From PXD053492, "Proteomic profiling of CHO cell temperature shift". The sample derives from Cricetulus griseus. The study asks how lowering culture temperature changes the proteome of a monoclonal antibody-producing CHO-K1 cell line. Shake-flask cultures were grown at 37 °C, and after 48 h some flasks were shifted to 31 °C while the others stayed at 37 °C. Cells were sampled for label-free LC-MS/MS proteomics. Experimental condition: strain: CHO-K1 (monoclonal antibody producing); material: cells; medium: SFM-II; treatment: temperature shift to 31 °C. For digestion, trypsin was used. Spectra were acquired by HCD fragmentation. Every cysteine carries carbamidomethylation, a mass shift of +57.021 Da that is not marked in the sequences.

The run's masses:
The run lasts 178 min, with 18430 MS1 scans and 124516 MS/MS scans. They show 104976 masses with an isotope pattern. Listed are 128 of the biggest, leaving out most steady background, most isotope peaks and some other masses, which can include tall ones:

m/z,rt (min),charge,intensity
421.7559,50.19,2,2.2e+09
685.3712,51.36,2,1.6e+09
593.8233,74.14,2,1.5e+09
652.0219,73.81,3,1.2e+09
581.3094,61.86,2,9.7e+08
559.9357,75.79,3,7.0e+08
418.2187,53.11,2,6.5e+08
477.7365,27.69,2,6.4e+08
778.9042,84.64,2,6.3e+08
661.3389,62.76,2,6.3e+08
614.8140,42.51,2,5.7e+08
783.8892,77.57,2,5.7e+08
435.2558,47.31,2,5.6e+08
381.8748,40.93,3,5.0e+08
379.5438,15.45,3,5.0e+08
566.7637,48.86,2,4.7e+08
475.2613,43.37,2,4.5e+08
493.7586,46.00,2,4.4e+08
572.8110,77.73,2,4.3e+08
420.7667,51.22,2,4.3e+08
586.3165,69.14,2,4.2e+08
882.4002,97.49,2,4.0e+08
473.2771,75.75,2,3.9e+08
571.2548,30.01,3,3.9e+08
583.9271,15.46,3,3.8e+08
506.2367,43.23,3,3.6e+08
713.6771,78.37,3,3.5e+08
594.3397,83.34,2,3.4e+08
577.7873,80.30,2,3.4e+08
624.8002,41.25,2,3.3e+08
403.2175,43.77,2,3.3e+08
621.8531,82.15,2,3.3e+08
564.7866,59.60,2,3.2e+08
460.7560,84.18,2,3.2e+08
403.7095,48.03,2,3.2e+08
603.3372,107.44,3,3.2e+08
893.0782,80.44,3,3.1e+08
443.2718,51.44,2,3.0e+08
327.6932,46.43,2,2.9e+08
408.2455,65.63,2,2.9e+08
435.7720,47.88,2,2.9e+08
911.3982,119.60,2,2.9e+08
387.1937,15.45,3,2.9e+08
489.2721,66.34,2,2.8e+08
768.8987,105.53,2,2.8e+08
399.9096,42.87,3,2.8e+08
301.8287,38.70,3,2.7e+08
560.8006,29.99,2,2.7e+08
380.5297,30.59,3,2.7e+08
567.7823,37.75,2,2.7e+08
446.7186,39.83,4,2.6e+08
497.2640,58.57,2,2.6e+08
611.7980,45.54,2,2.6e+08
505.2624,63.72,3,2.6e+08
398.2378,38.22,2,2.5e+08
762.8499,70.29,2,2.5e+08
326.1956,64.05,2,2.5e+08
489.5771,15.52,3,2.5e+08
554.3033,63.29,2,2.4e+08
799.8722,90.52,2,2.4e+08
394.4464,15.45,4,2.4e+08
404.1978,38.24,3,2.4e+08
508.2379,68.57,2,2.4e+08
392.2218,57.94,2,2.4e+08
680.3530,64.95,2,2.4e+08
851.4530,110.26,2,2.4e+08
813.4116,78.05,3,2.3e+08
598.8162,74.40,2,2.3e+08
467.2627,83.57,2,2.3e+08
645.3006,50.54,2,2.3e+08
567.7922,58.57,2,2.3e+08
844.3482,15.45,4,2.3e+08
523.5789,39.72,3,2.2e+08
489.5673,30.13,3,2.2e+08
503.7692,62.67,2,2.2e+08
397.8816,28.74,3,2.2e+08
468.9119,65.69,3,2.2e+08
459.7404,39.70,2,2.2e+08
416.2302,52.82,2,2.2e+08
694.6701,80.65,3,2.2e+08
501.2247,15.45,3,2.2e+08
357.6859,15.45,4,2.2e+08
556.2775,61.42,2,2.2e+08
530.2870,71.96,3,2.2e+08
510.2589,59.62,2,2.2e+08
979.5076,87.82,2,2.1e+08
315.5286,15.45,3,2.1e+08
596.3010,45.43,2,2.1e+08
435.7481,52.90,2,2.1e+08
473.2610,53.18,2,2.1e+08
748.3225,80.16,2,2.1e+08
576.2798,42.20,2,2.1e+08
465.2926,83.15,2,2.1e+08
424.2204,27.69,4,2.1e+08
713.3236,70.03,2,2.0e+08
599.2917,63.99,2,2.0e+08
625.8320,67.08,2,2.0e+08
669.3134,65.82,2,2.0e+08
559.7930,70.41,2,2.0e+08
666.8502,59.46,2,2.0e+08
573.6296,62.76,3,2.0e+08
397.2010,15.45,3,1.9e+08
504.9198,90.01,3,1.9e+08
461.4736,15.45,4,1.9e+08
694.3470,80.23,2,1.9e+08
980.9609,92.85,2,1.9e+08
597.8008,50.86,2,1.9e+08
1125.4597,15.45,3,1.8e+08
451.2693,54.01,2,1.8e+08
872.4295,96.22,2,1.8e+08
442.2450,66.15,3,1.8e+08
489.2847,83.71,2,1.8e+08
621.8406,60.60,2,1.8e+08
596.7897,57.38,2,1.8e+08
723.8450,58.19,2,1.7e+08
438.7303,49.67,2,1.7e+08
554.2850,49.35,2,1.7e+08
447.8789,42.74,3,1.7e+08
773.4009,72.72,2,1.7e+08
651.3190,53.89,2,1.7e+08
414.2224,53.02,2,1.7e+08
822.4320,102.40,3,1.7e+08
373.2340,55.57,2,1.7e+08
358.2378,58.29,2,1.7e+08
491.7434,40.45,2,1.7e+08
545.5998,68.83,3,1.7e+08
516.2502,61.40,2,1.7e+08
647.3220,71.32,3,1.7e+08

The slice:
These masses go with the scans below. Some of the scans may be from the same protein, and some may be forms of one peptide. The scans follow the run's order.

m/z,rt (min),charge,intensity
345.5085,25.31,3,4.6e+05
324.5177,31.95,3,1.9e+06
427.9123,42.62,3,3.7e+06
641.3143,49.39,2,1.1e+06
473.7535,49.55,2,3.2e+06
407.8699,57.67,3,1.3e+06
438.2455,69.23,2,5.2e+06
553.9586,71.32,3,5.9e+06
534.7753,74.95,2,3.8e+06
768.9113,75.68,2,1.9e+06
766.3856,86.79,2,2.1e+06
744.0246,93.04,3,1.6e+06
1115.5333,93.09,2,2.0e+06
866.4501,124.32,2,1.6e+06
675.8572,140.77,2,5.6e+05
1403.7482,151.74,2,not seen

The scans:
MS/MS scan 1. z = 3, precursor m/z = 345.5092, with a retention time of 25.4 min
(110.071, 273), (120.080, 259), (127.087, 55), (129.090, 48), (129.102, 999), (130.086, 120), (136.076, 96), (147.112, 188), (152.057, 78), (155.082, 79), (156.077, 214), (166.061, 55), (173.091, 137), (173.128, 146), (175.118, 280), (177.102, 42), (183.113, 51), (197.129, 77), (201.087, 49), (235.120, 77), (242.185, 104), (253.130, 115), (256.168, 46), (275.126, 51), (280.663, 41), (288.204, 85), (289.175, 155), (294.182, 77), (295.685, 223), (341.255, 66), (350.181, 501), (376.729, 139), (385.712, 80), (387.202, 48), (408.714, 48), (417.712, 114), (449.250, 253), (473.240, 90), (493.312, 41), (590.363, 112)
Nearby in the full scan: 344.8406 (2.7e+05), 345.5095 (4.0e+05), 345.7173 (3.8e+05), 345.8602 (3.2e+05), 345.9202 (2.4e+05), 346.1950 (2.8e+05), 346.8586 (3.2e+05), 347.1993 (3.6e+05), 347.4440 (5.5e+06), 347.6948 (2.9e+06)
Ions assigned:
mz,ion
147.112,y(1)
294.182,y(2)
493.312,y(4)
590.363,y(5)
295.685,y(5)(2+)
201.087,b(2)
129.102,y(1)-H2O
130.086,y(1)-NH3
408.714,y(7)-H2O(2+)
473.240,y(8)-H2O(2+)
173.091,a(2)
120.080,imm(F)
Suggested sequence: AEEDPAKFK
Match probability: 99%
Could also be: none close

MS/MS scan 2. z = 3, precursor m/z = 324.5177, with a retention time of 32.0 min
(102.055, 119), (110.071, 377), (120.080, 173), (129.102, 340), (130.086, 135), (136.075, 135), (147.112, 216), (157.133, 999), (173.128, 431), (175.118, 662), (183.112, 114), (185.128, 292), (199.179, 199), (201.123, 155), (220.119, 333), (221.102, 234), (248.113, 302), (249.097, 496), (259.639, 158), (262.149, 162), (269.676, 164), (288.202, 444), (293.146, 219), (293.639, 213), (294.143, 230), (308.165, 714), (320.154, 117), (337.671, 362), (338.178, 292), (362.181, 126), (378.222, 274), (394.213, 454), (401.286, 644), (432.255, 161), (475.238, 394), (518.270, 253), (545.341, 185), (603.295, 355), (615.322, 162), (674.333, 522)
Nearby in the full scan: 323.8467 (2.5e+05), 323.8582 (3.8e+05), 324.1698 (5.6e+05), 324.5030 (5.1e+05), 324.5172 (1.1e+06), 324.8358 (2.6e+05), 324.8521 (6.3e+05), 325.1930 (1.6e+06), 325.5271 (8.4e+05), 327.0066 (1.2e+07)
Ions assigned:
mz,ion
175.118,y(1)
338.178,y(2)
475.238,y(3)
603.295,y(4)
674.333,y(5)
337.671,y(5)(2+)
394.213,y(6)(2+)
185.128,b(2)
293.639,y(4)-NH3(2+)
157.133,a(2)
110.071,imm(H)
136.075,imm(Y)
Suggested sequence: ALLAQHYR
Match probability: 99%
Could also be: none close

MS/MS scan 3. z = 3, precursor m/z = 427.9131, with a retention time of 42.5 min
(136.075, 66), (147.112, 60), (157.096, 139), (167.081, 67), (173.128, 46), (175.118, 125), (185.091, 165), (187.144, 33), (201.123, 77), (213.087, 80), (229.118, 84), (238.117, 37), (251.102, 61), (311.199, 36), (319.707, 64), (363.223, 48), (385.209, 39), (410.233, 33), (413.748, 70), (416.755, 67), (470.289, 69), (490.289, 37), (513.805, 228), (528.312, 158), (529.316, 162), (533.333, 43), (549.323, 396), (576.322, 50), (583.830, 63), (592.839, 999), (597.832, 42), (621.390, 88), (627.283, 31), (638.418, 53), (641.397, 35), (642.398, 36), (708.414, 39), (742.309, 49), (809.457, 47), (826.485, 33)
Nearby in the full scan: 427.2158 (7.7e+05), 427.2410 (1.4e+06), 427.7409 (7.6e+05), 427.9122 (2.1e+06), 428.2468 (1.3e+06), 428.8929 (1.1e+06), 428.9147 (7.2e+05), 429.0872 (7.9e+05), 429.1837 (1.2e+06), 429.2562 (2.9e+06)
Ions assigned:
mz,ion
175.118,y(1)
319.707,y(5)(2+)
363.223,y(6)(2+)
826.485,y(7)
413.748,y(7)(2+)
470.289,y(8)(2+)
513.805,y(9)(2+)
549.323,y(10)(2+)
592.839,y(11)(2+)
185.091,b(2)
708.414,y(6)-NH3
809.457,y(7)-NH3
583.830,y(11)-H2O(2+)
167.081,b(2)-H2O
238.117,b(3)-H2O
157.096,a(2)
173.128,int SL-CO
201.123,int SL
Suggested sequence: PSASLTSPPLRR
Match probability: 99%
Could also be: none close

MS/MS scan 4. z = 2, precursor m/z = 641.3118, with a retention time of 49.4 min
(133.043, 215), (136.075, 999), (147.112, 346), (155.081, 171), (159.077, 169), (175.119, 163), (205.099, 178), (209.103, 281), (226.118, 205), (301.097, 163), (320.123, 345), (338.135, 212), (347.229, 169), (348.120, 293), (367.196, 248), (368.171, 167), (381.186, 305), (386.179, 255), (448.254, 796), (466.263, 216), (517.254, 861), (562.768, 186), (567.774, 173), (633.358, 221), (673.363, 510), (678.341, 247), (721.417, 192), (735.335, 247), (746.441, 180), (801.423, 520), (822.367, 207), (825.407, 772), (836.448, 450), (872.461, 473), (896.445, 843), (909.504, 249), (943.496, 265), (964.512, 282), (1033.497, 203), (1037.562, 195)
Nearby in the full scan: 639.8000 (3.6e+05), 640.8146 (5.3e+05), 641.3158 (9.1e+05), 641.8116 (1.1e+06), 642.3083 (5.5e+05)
Ions assigned:
mz,ion
175.119,y(1)
678.341,y(6)
825.407,y(7)
896.445,y(8)
1033.497,y(9)
517.254,y(9)(2+)
567.774,y(10)(2+)
386.179,b(3)
368.171,b(3)-H2O
Suggested sequence: FTHAFSSDLTR
Match probability: 99%
Could also be: none close
Another precursor seems to contribute: ATAGAYIASQTVK (2+), giving y(1) 147.112, y(3) 347.229, y(6) 633.358, y(7) 746.441, y(8) 909.504, y(10) 1037.562

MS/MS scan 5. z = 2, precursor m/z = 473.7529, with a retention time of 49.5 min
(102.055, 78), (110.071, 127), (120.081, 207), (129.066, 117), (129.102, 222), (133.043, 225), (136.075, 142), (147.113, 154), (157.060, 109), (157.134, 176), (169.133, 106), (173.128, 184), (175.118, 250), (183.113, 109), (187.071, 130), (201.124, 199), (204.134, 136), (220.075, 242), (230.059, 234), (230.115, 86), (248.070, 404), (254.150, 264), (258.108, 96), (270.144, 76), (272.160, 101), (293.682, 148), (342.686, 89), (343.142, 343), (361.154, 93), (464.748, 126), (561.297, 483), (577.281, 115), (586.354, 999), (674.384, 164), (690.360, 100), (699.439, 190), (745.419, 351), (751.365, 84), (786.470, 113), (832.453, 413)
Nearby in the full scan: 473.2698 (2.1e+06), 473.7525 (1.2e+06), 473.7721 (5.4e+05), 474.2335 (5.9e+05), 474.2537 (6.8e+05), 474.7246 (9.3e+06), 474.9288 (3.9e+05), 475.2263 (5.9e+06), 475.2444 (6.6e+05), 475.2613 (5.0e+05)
Ions assigned:
mz,ion
147.113,y(1)
204.134,y(2)
586.354,y(6)
293.682,y(6)(2+)
699.439,y(7)
786.470,y(8)
248.070,b(2)
361.154,b(3)
129.102,y(1)-H2O
201.124,y(4)-NH3(2+)
230.059,b(2)-H2O
343.142,b(3)-H2O
133.043,a(1)
220.075,a(2)
464.748,p-H2O(2+)
270.144,int PAT
Suggested sequence: CSLPATLGK
Match probability: 99%
Could also be: none close
Another precursor seems to contribute: ISAISVAER (2+), giving y(1) 175.118, b(3) 272.160, y(5) 561.297, y(6) 674.384, y(7) 745.419, y(8) 832.453

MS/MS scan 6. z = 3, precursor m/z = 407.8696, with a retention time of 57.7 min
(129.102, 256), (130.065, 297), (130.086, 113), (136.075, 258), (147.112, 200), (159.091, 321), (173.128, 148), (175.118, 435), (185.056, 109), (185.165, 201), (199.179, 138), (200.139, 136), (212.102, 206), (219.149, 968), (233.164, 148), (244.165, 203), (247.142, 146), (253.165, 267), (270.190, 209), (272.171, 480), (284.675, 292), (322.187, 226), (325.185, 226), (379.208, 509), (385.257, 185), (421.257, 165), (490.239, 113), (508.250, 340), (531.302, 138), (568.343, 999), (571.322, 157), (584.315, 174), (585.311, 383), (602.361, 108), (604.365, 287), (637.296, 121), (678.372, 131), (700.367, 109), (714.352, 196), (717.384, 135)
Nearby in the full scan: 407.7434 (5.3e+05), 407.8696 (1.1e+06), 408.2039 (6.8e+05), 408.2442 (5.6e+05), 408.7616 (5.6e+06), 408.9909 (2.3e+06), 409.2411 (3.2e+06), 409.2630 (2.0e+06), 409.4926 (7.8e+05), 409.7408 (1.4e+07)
Ions assigned:
mz,ion
175.118,y(1)
322.187,y(2)
379.208,y(3)
508.250,y(4)
637.296,y(5)
270.190,b(2)
585.311,b(4)
714.352,b(5)
490.239,y(4)-H2O
253.165,b(2)-NH3
159.091,imm(W)
Suggested sequence: LRWEEEGFR
Match probability: 99%
Could also be: none close

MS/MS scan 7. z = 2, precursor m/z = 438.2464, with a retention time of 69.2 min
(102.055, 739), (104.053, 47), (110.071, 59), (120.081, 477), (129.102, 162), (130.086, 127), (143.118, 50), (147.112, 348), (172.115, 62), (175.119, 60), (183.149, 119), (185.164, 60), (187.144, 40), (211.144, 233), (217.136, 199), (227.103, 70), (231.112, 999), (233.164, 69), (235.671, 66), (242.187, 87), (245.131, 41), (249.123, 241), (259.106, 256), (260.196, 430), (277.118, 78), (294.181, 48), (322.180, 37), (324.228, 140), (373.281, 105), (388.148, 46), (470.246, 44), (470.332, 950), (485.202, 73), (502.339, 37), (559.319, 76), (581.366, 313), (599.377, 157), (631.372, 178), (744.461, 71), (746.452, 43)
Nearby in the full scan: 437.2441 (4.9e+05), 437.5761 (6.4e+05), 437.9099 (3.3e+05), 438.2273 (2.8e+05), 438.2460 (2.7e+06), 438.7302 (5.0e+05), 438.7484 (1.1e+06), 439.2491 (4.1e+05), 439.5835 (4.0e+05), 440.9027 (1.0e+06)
Ions assigned:
mz,ion
147.112,y(1)
260.196,y(2)
373.281,y(3)
470.332,y(4)
235.671,y(4)(2+)
599.377,y(5)
746.452,y(6)
277.118,b(2)
129.102,y(1)-H2O
130.086,y(1)-NH3
242.187,y(2)-H2O
581.366,y(5)-H2O
259.106,b(2)-H2O
388.148,b(3)-H2O
485.202,b(4)-H2O
102.055,a(1)
249.123,a(2)
183.149,int PL-CO
211.144,int PL
227.103,int EP
324.228,int PLL
120.081,imm(F)
Suggested sequence: EFEPLLK
Match probability: 99%
Could also be: none close

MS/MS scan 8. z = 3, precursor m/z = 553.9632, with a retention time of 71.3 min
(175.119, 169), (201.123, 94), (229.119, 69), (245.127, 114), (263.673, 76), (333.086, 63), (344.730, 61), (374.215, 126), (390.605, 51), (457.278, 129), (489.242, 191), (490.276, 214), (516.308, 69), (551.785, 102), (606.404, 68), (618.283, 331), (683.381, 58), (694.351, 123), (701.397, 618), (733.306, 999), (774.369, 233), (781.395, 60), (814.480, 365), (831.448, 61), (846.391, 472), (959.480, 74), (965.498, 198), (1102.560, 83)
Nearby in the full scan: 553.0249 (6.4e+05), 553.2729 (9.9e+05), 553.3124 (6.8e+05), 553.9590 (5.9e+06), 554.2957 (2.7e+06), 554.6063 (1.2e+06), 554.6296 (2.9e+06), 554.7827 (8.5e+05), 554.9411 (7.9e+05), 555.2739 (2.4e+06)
Ions assigned:
mz,ion
175.119,y(1)
374.215,y(3)
489.242,y(4)
245.127,y(4)(2+)
618.283,y(5)
733.306,y(6)
846.391,y(7)
959.480,y(8)
457.278,b(4)
701.397,b(6)
814.480,b(7)
683.381,b(6)-H2O
201.123,int LD-CO
229.119,int LD
Suggested sequence: KLQSPFILDEDQAR
Match probability: 90%
Could also be: none close

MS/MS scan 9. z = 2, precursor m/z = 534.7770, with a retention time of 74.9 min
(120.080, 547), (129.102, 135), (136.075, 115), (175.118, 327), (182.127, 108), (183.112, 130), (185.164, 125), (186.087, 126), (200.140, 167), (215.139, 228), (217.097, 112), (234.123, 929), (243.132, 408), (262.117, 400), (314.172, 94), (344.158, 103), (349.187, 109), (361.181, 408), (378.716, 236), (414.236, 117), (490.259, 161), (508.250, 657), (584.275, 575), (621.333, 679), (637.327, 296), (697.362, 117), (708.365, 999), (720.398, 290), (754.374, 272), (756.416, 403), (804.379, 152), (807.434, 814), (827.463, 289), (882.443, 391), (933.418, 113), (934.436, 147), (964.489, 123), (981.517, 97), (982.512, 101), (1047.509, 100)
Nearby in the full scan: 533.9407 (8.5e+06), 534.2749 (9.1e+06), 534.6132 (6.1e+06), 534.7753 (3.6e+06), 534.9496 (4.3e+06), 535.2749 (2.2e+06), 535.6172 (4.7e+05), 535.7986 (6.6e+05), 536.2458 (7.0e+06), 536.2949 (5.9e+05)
Ions assigned:
mz,ion
175.118,y(1)
490.259,y(4)
637.327,y(5)
708.365,y(6)
807.434,y(7)
262.117,b(2)
344.158,b(3)-NH3
234.123,a(2)
120.080,imm(F)
Suggested sequence: NFVAFEVSR
Match probability: 99%
Could also be: none close
Another precursor seems to contribute: RPSENLGQVLFGER (3+), giving y(3) 361.181, y(4) 508.250, b(5) 584.275, y(5) 621.333, b(6) 697.362, y(6) 720.398, b(8) 882.443

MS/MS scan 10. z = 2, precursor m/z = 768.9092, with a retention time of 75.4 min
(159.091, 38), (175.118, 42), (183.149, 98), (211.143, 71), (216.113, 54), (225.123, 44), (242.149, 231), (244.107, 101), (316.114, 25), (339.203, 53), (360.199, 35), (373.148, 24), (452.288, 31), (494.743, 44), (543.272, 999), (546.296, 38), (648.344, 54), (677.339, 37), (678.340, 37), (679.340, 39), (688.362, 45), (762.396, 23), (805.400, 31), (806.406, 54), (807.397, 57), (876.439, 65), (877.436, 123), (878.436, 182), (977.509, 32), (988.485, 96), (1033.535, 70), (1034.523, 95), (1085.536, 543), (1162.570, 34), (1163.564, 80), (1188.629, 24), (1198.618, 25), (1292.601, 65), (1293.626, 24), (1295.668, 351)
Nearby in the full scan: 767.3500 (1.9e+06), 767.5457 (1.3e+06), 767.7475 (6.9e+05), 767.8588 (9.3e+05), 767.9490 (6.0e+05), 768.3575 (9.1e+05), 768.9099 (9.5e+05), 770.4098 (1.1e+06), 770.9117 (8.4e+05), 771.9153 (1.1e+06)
Ions assigned:
mz,ion
175.118,y(1)
762.396,y(7)
988.485,y(9)
494.743,y(9)(2+)
1085.536,y(10)
543.272,y(10)(2+)
1198.618,y(11)
1295.668,y(12)
648.344,y(12)(2+)
242.149,b(2)
339.203,b(3)
452.288,b(4)
1034.523,b(9)
225.123,b(2)-NH3
183.149,int PL-CO
211.143,int PL
Suggested sequence: LQPLPPECVGSAIR
Match probability: 99%
Could also be: none close
Another precursor seems to contribute: GWEEGVAQMSVGQR (2+), giving b(2) 244.107, y(3) 360.199, b(3) 373.148, y(5) 546.296, y(6) 677.339, y(7) 805.400

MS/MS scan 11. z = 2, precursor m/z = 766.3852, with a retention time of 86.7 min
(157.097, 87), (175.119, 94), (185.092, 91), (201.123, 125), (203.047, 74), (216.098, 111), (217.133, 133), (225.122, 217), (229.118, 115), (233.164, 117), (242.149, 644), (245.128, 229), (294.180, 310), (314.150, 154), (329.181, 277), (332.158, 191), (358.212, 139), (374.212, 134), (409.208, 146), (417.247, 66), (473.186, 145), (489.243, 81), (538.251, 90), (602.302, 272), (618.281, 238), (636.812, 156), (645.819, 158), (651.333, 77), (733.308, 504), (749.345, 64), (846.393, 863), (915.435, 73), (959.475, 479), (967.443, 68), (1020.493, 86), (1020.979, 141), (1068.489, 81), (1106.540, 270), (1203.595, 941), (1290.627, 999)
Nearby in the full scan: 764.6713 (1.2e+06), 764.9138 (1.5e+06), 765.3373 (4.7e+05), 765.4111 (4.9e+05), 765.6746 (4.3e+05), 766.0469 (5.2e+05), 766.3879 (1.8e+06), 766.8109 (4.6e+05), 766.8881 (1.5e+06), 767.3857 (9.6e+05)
Compared with scan 8, the neutral mass is about 128.11 Da lighter. Recurring here: that scan's y(1), y(3), y(4), y(5), y(6), y(7) and y(8).
Ions assigned:
mz,ion
175.119,y(1)
374.212,y(3)
489.243,y(4)
618.281,y(5)
733.308,y(6)
846.393,y(7)
959.475,y(8)
1106.540,y(9)
1203.595,y(10)
602.302,y(10)(2+)
1290.627,y(11)
645.819,y(11)(2+)
242.149,b(2)
329.181,b(3)
636.812,y(11)-H2O(2+)
225.122,b(2)-NH3
409.208,b(4)-NH3
157.097,int SP-CO
185.092,int SP
201.123,int LD-CO
216.098,int QS
217.133,int PF-CO
229.118,int LD
245.128,int PF
314.150,int SPF-H2O
332.158,int SPF
358.212,int PFI
473.186,int LDED
Suggested sequence: LQSPFILDEDQAR
Match probability: 99%
Could also be: none close

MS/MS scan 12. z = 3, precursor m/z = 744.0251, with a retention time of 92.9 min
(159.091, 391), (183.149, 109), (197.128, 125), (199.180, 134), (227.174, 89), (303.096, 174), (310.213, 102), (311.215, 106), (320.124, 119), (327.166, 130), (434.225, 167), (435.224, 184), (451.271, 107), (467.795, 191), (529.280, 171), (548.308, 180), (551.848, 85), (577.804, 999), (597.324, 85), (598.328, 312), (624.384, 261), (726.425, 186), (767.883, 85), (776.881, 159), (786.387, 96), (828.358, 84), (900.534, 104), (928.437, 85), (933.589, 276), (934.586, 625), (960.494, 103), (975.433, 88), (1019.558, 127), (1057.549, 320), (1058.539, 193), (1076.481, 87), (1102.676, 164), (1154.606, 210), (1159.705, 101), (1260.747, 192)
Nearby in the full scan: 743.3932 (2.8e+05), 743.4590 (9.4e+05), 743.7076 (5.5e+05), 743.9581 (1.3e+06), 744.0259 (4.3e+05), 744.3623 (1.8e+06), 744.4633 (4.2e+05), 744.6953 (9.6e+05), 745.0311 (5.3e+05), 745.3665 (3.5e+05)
Ions assigned:
mz,ion
960.494,y(9)
1057.549,y(10)
529.280,y(10)(2+)
1154.606,y(11)
577.804,y(11)(2+)
828.358,b(8)
975.433,b(9)
1076.481,b(10)
Suggested sequence: AAGEECPLFTPPGGETLEQVK
Match probability: 90%
Could also be: none close

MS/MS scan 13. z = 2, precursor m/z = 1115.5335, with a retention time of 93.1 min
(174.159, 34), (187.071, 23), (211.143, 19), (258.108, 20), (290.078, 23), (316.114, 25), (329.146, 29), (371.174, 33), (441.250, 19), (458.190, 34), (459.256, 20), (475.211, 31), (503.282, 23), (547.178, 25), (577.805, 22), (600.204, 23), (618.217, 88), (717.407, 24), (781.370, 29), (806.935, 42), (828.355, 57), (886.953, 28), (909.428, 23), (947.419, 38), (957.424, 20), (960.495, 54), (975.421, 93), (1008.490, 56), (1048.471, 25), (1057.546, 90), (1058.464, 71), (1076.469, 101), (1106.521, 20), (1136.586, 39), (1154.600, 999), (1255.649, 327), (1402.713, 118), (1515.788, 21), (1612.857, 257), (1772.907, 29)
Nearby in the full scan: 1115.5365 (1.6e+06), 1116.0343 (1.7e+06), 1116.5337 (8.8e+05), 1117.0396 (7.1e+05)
Same neutral mass as scan 12, in a different charge state and at about the same time. Recurring here: scan 12's b(8), b(9), b(10), y(9), y(10), y(11) and y(11)(2+).
Ions assigned:
mz,ion
503.282,y(4)
717.407,y(6)
960.495,y(9)
1057.546,y(10)
1154.600,y(11)
577.805,y(11)(2+)
1255.649,y(12)
1402.713,y(13)
1515.788,y(14)
1612.857,y(15)
806.935,y(15)(2+)
1772.907,y(16)
886.953,y(16)(2+)
329.146,b(4)
458.190,b(5)
618.217,b(6)
828.355,b(8)
975.421,b(9)
1076.469,b(10)
1136.586,y(11)-H2O
600.204,b(6)-H2O
957.424,b(9)-H2O
1058.464,b(10)-H2O
1048.471,a(10)
1106.521,p-H2O(2+)
187.071,int GE
211.143,int PL
258.108,int EQ
290.078,int EC
316.114,int GEE
371.174,int CPL
459.256,int PLFT
Suggested sequence: AAGEECPLFTPPGGETLEQVK
Match probability: 99%
Could also be: none close

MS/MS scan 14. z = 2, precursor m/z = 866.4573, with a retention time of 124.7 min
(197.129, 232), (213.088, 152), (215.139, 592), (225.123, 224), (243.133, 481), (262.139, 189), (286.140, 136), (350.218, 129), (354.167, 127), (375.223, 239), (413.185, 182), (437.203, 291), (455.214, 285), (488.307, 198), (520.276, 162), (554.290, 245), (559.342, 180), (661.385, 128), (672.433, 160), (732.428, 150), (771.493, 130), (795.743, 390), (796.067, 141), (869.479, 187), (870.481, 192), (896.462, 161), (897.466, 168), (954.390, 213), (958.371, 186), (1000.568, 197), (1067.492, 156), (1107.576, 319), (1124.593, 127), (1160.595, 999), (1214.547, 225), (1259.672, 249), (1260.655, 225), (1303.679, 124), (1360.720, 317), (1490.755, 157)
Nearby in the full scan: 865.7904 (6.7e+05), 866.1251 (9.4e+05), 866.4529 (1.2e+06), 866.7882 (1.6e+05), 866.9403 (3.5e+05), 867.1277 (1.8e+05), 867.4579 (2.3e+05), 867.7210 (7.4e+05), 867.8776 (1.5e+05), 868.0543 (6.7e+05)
Ions assigned: no assignments
Suggested sequence: not identified
Some peaks fit a peptide that may have been co-isolated: ELETVCNDVLALLDK (2+), giving b(2) 243.133, y(2) 262.139, y(3) 375.223, y(4) 488.307, y(5) 559.342, y(6) 672.433, y(7) 771.493, y(9) 1000.568, y(10) 1160.595, y(11) 1259.672, y(12) 1360.720

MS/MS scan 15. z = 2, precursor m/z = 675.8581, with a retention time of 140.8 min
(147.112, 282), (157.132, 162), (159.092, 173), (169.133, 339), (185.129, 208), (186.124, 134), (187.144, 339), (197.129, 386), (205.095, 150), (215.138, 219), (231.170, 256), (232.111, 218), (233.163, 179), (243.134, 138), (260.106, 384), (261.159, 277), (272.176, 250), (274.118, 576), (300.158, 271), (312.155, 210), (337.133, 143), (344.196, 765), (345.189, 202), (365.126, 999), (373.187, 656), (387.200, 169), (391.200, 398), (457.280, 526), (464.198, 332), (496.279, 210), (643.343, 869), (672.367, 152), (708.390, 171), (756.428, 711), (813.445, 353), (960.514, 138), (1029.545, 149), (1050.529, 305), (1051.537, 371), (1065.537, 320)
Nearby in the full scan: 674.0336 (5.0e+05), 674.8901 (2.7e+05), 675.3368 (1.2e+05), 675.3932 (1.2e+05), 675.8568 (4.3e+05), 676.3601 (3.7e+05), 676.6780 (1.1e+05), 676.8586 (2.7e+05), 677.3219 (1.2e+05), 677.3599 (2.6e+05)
Ions assigned:
mz,ion
231.170,y(2)
391.200,y(3)
185.129,b(2)
300.158,b(3)
496.279,b(5)
643.343,b(6)
756.428,b(7)
813.445,b(8)
960.514,b(9)
373.187,y(3)-H2O
157.132,a(2)
312.155,int DPV
344.196,int PVF
365.126,int GFC
457.280,int PVFI
464.198,int GFCV
Suggested sequence: LADPVFIGFCVL
Match probability: 99%
Could also be: none close

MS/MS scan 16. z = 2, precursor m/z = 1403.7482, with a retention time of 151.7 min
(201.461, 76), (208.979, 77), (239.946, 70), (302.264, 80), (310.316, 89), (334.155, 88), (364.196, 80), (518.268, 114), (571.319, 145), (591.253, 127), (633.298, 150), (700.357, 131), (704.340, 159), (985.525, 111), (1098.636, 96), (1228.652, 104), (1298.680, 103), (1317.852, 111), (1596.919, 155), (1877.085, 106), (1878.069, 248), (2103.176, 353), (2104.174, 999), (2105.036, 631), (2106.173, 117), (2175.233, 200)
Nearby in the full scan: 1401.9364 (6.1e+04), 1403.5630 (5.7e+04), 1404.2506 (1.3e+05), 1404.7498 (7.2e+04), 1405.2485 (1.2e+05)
Ions assigned:
mz,ion
571.319,y(5)
700.357,y(6)
985.525,y(9)
1098.636,y(10)
1298.680,y(12)
1877.085,y(18)
2103.176,y(20)
334.155,b(2)
633.298,b(5)
704.340,b(6)
1228.652,y(24)-NH3(2+)
Suggested sequence: FWADLAPEPLAALLAELATLEPDALR
Match probability: 90%
Could also be: none close

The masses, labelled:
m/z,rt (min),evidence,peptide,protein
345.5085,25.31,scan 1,AEEDPAKFK,Pitpna
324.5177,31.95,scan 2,ALLAQHYR,UDP-N-acetylhexosamine pyrophosphorylase-like protein 1 (G3IJB9)
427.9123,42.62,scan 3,PSASLTSPPLRR,Scp2
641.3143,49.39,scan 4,FTHAFSSDLTR,Tigar
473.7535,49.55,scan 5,CSLPATLGK,Tigar
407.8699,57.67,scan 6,LRWEEEGFR,UDP-N-acetylhexosamine pyrophosphorylase-like protein 1 (G3IJB9)
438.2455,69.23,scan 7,EFEPLLK,UDP-N-acetylhexosamine pyrophosphorylase-like protein 1 (G3IJB9)
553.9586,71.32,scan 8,KLQSPFILDEDQAR,UDP-N-acetylhexosamine pyrophosphorylase-like protein 1 (G3IJB9)
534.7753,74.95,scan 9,NFVAFEVSR,UDP-N-acetylhexosamine pyrophosphorylase-like protein 1 (G3IJB9)
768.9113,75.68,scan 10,LQPLPPECVGSAIR,UDP-N-acetylhexosamine pyrophosphorylase-like protein 1 (G3IJB9)
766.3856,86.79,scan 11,LQSPFILDEDQAR,UDP-N-acetylhexosamine pyrophosphorylase-like protein 1 (G3IJB9)
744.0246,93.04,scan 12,AAGEECPLFTPPGGETLEQVK,Tigar
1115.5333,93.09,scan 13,AAGEECPLFTPPGGETLEQVK,Tigar
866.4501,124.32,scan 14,not assigned,-
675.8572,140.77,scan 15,LADPVFIGFCVL,UDP-N-acetylhexosamine pyrophosphorylase-like protein 1 (G3IJB9)
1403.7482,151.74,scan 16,FWADLAPEPLAALLAELATLEPDALR,UDP-N-acetylhexosamine pyrophosphorylase-like protein 1 (G3IJB9)

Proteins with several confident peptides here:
- Scans 2, 6, 7, 8, 9, 10, 11, 15 and 16: 9 peptides of UDP-N-acetylhexosamine pyrophosphorylase-like protein 1 (I79_023952, G3IJB9). These scans cover residues 22-47, 71-84, 91-99, 262-273, 347-353, 410-418, 442-449 and 503-516 of its 523 residues.
- Scans 4, 5, 12 and 13: 3 peptides of Fructose-2,6-bisphosphatase TIGAR (Tigar, G3GUK0). These scans cover residues 51-61, 109-129 and 213-221 of its 266 residues.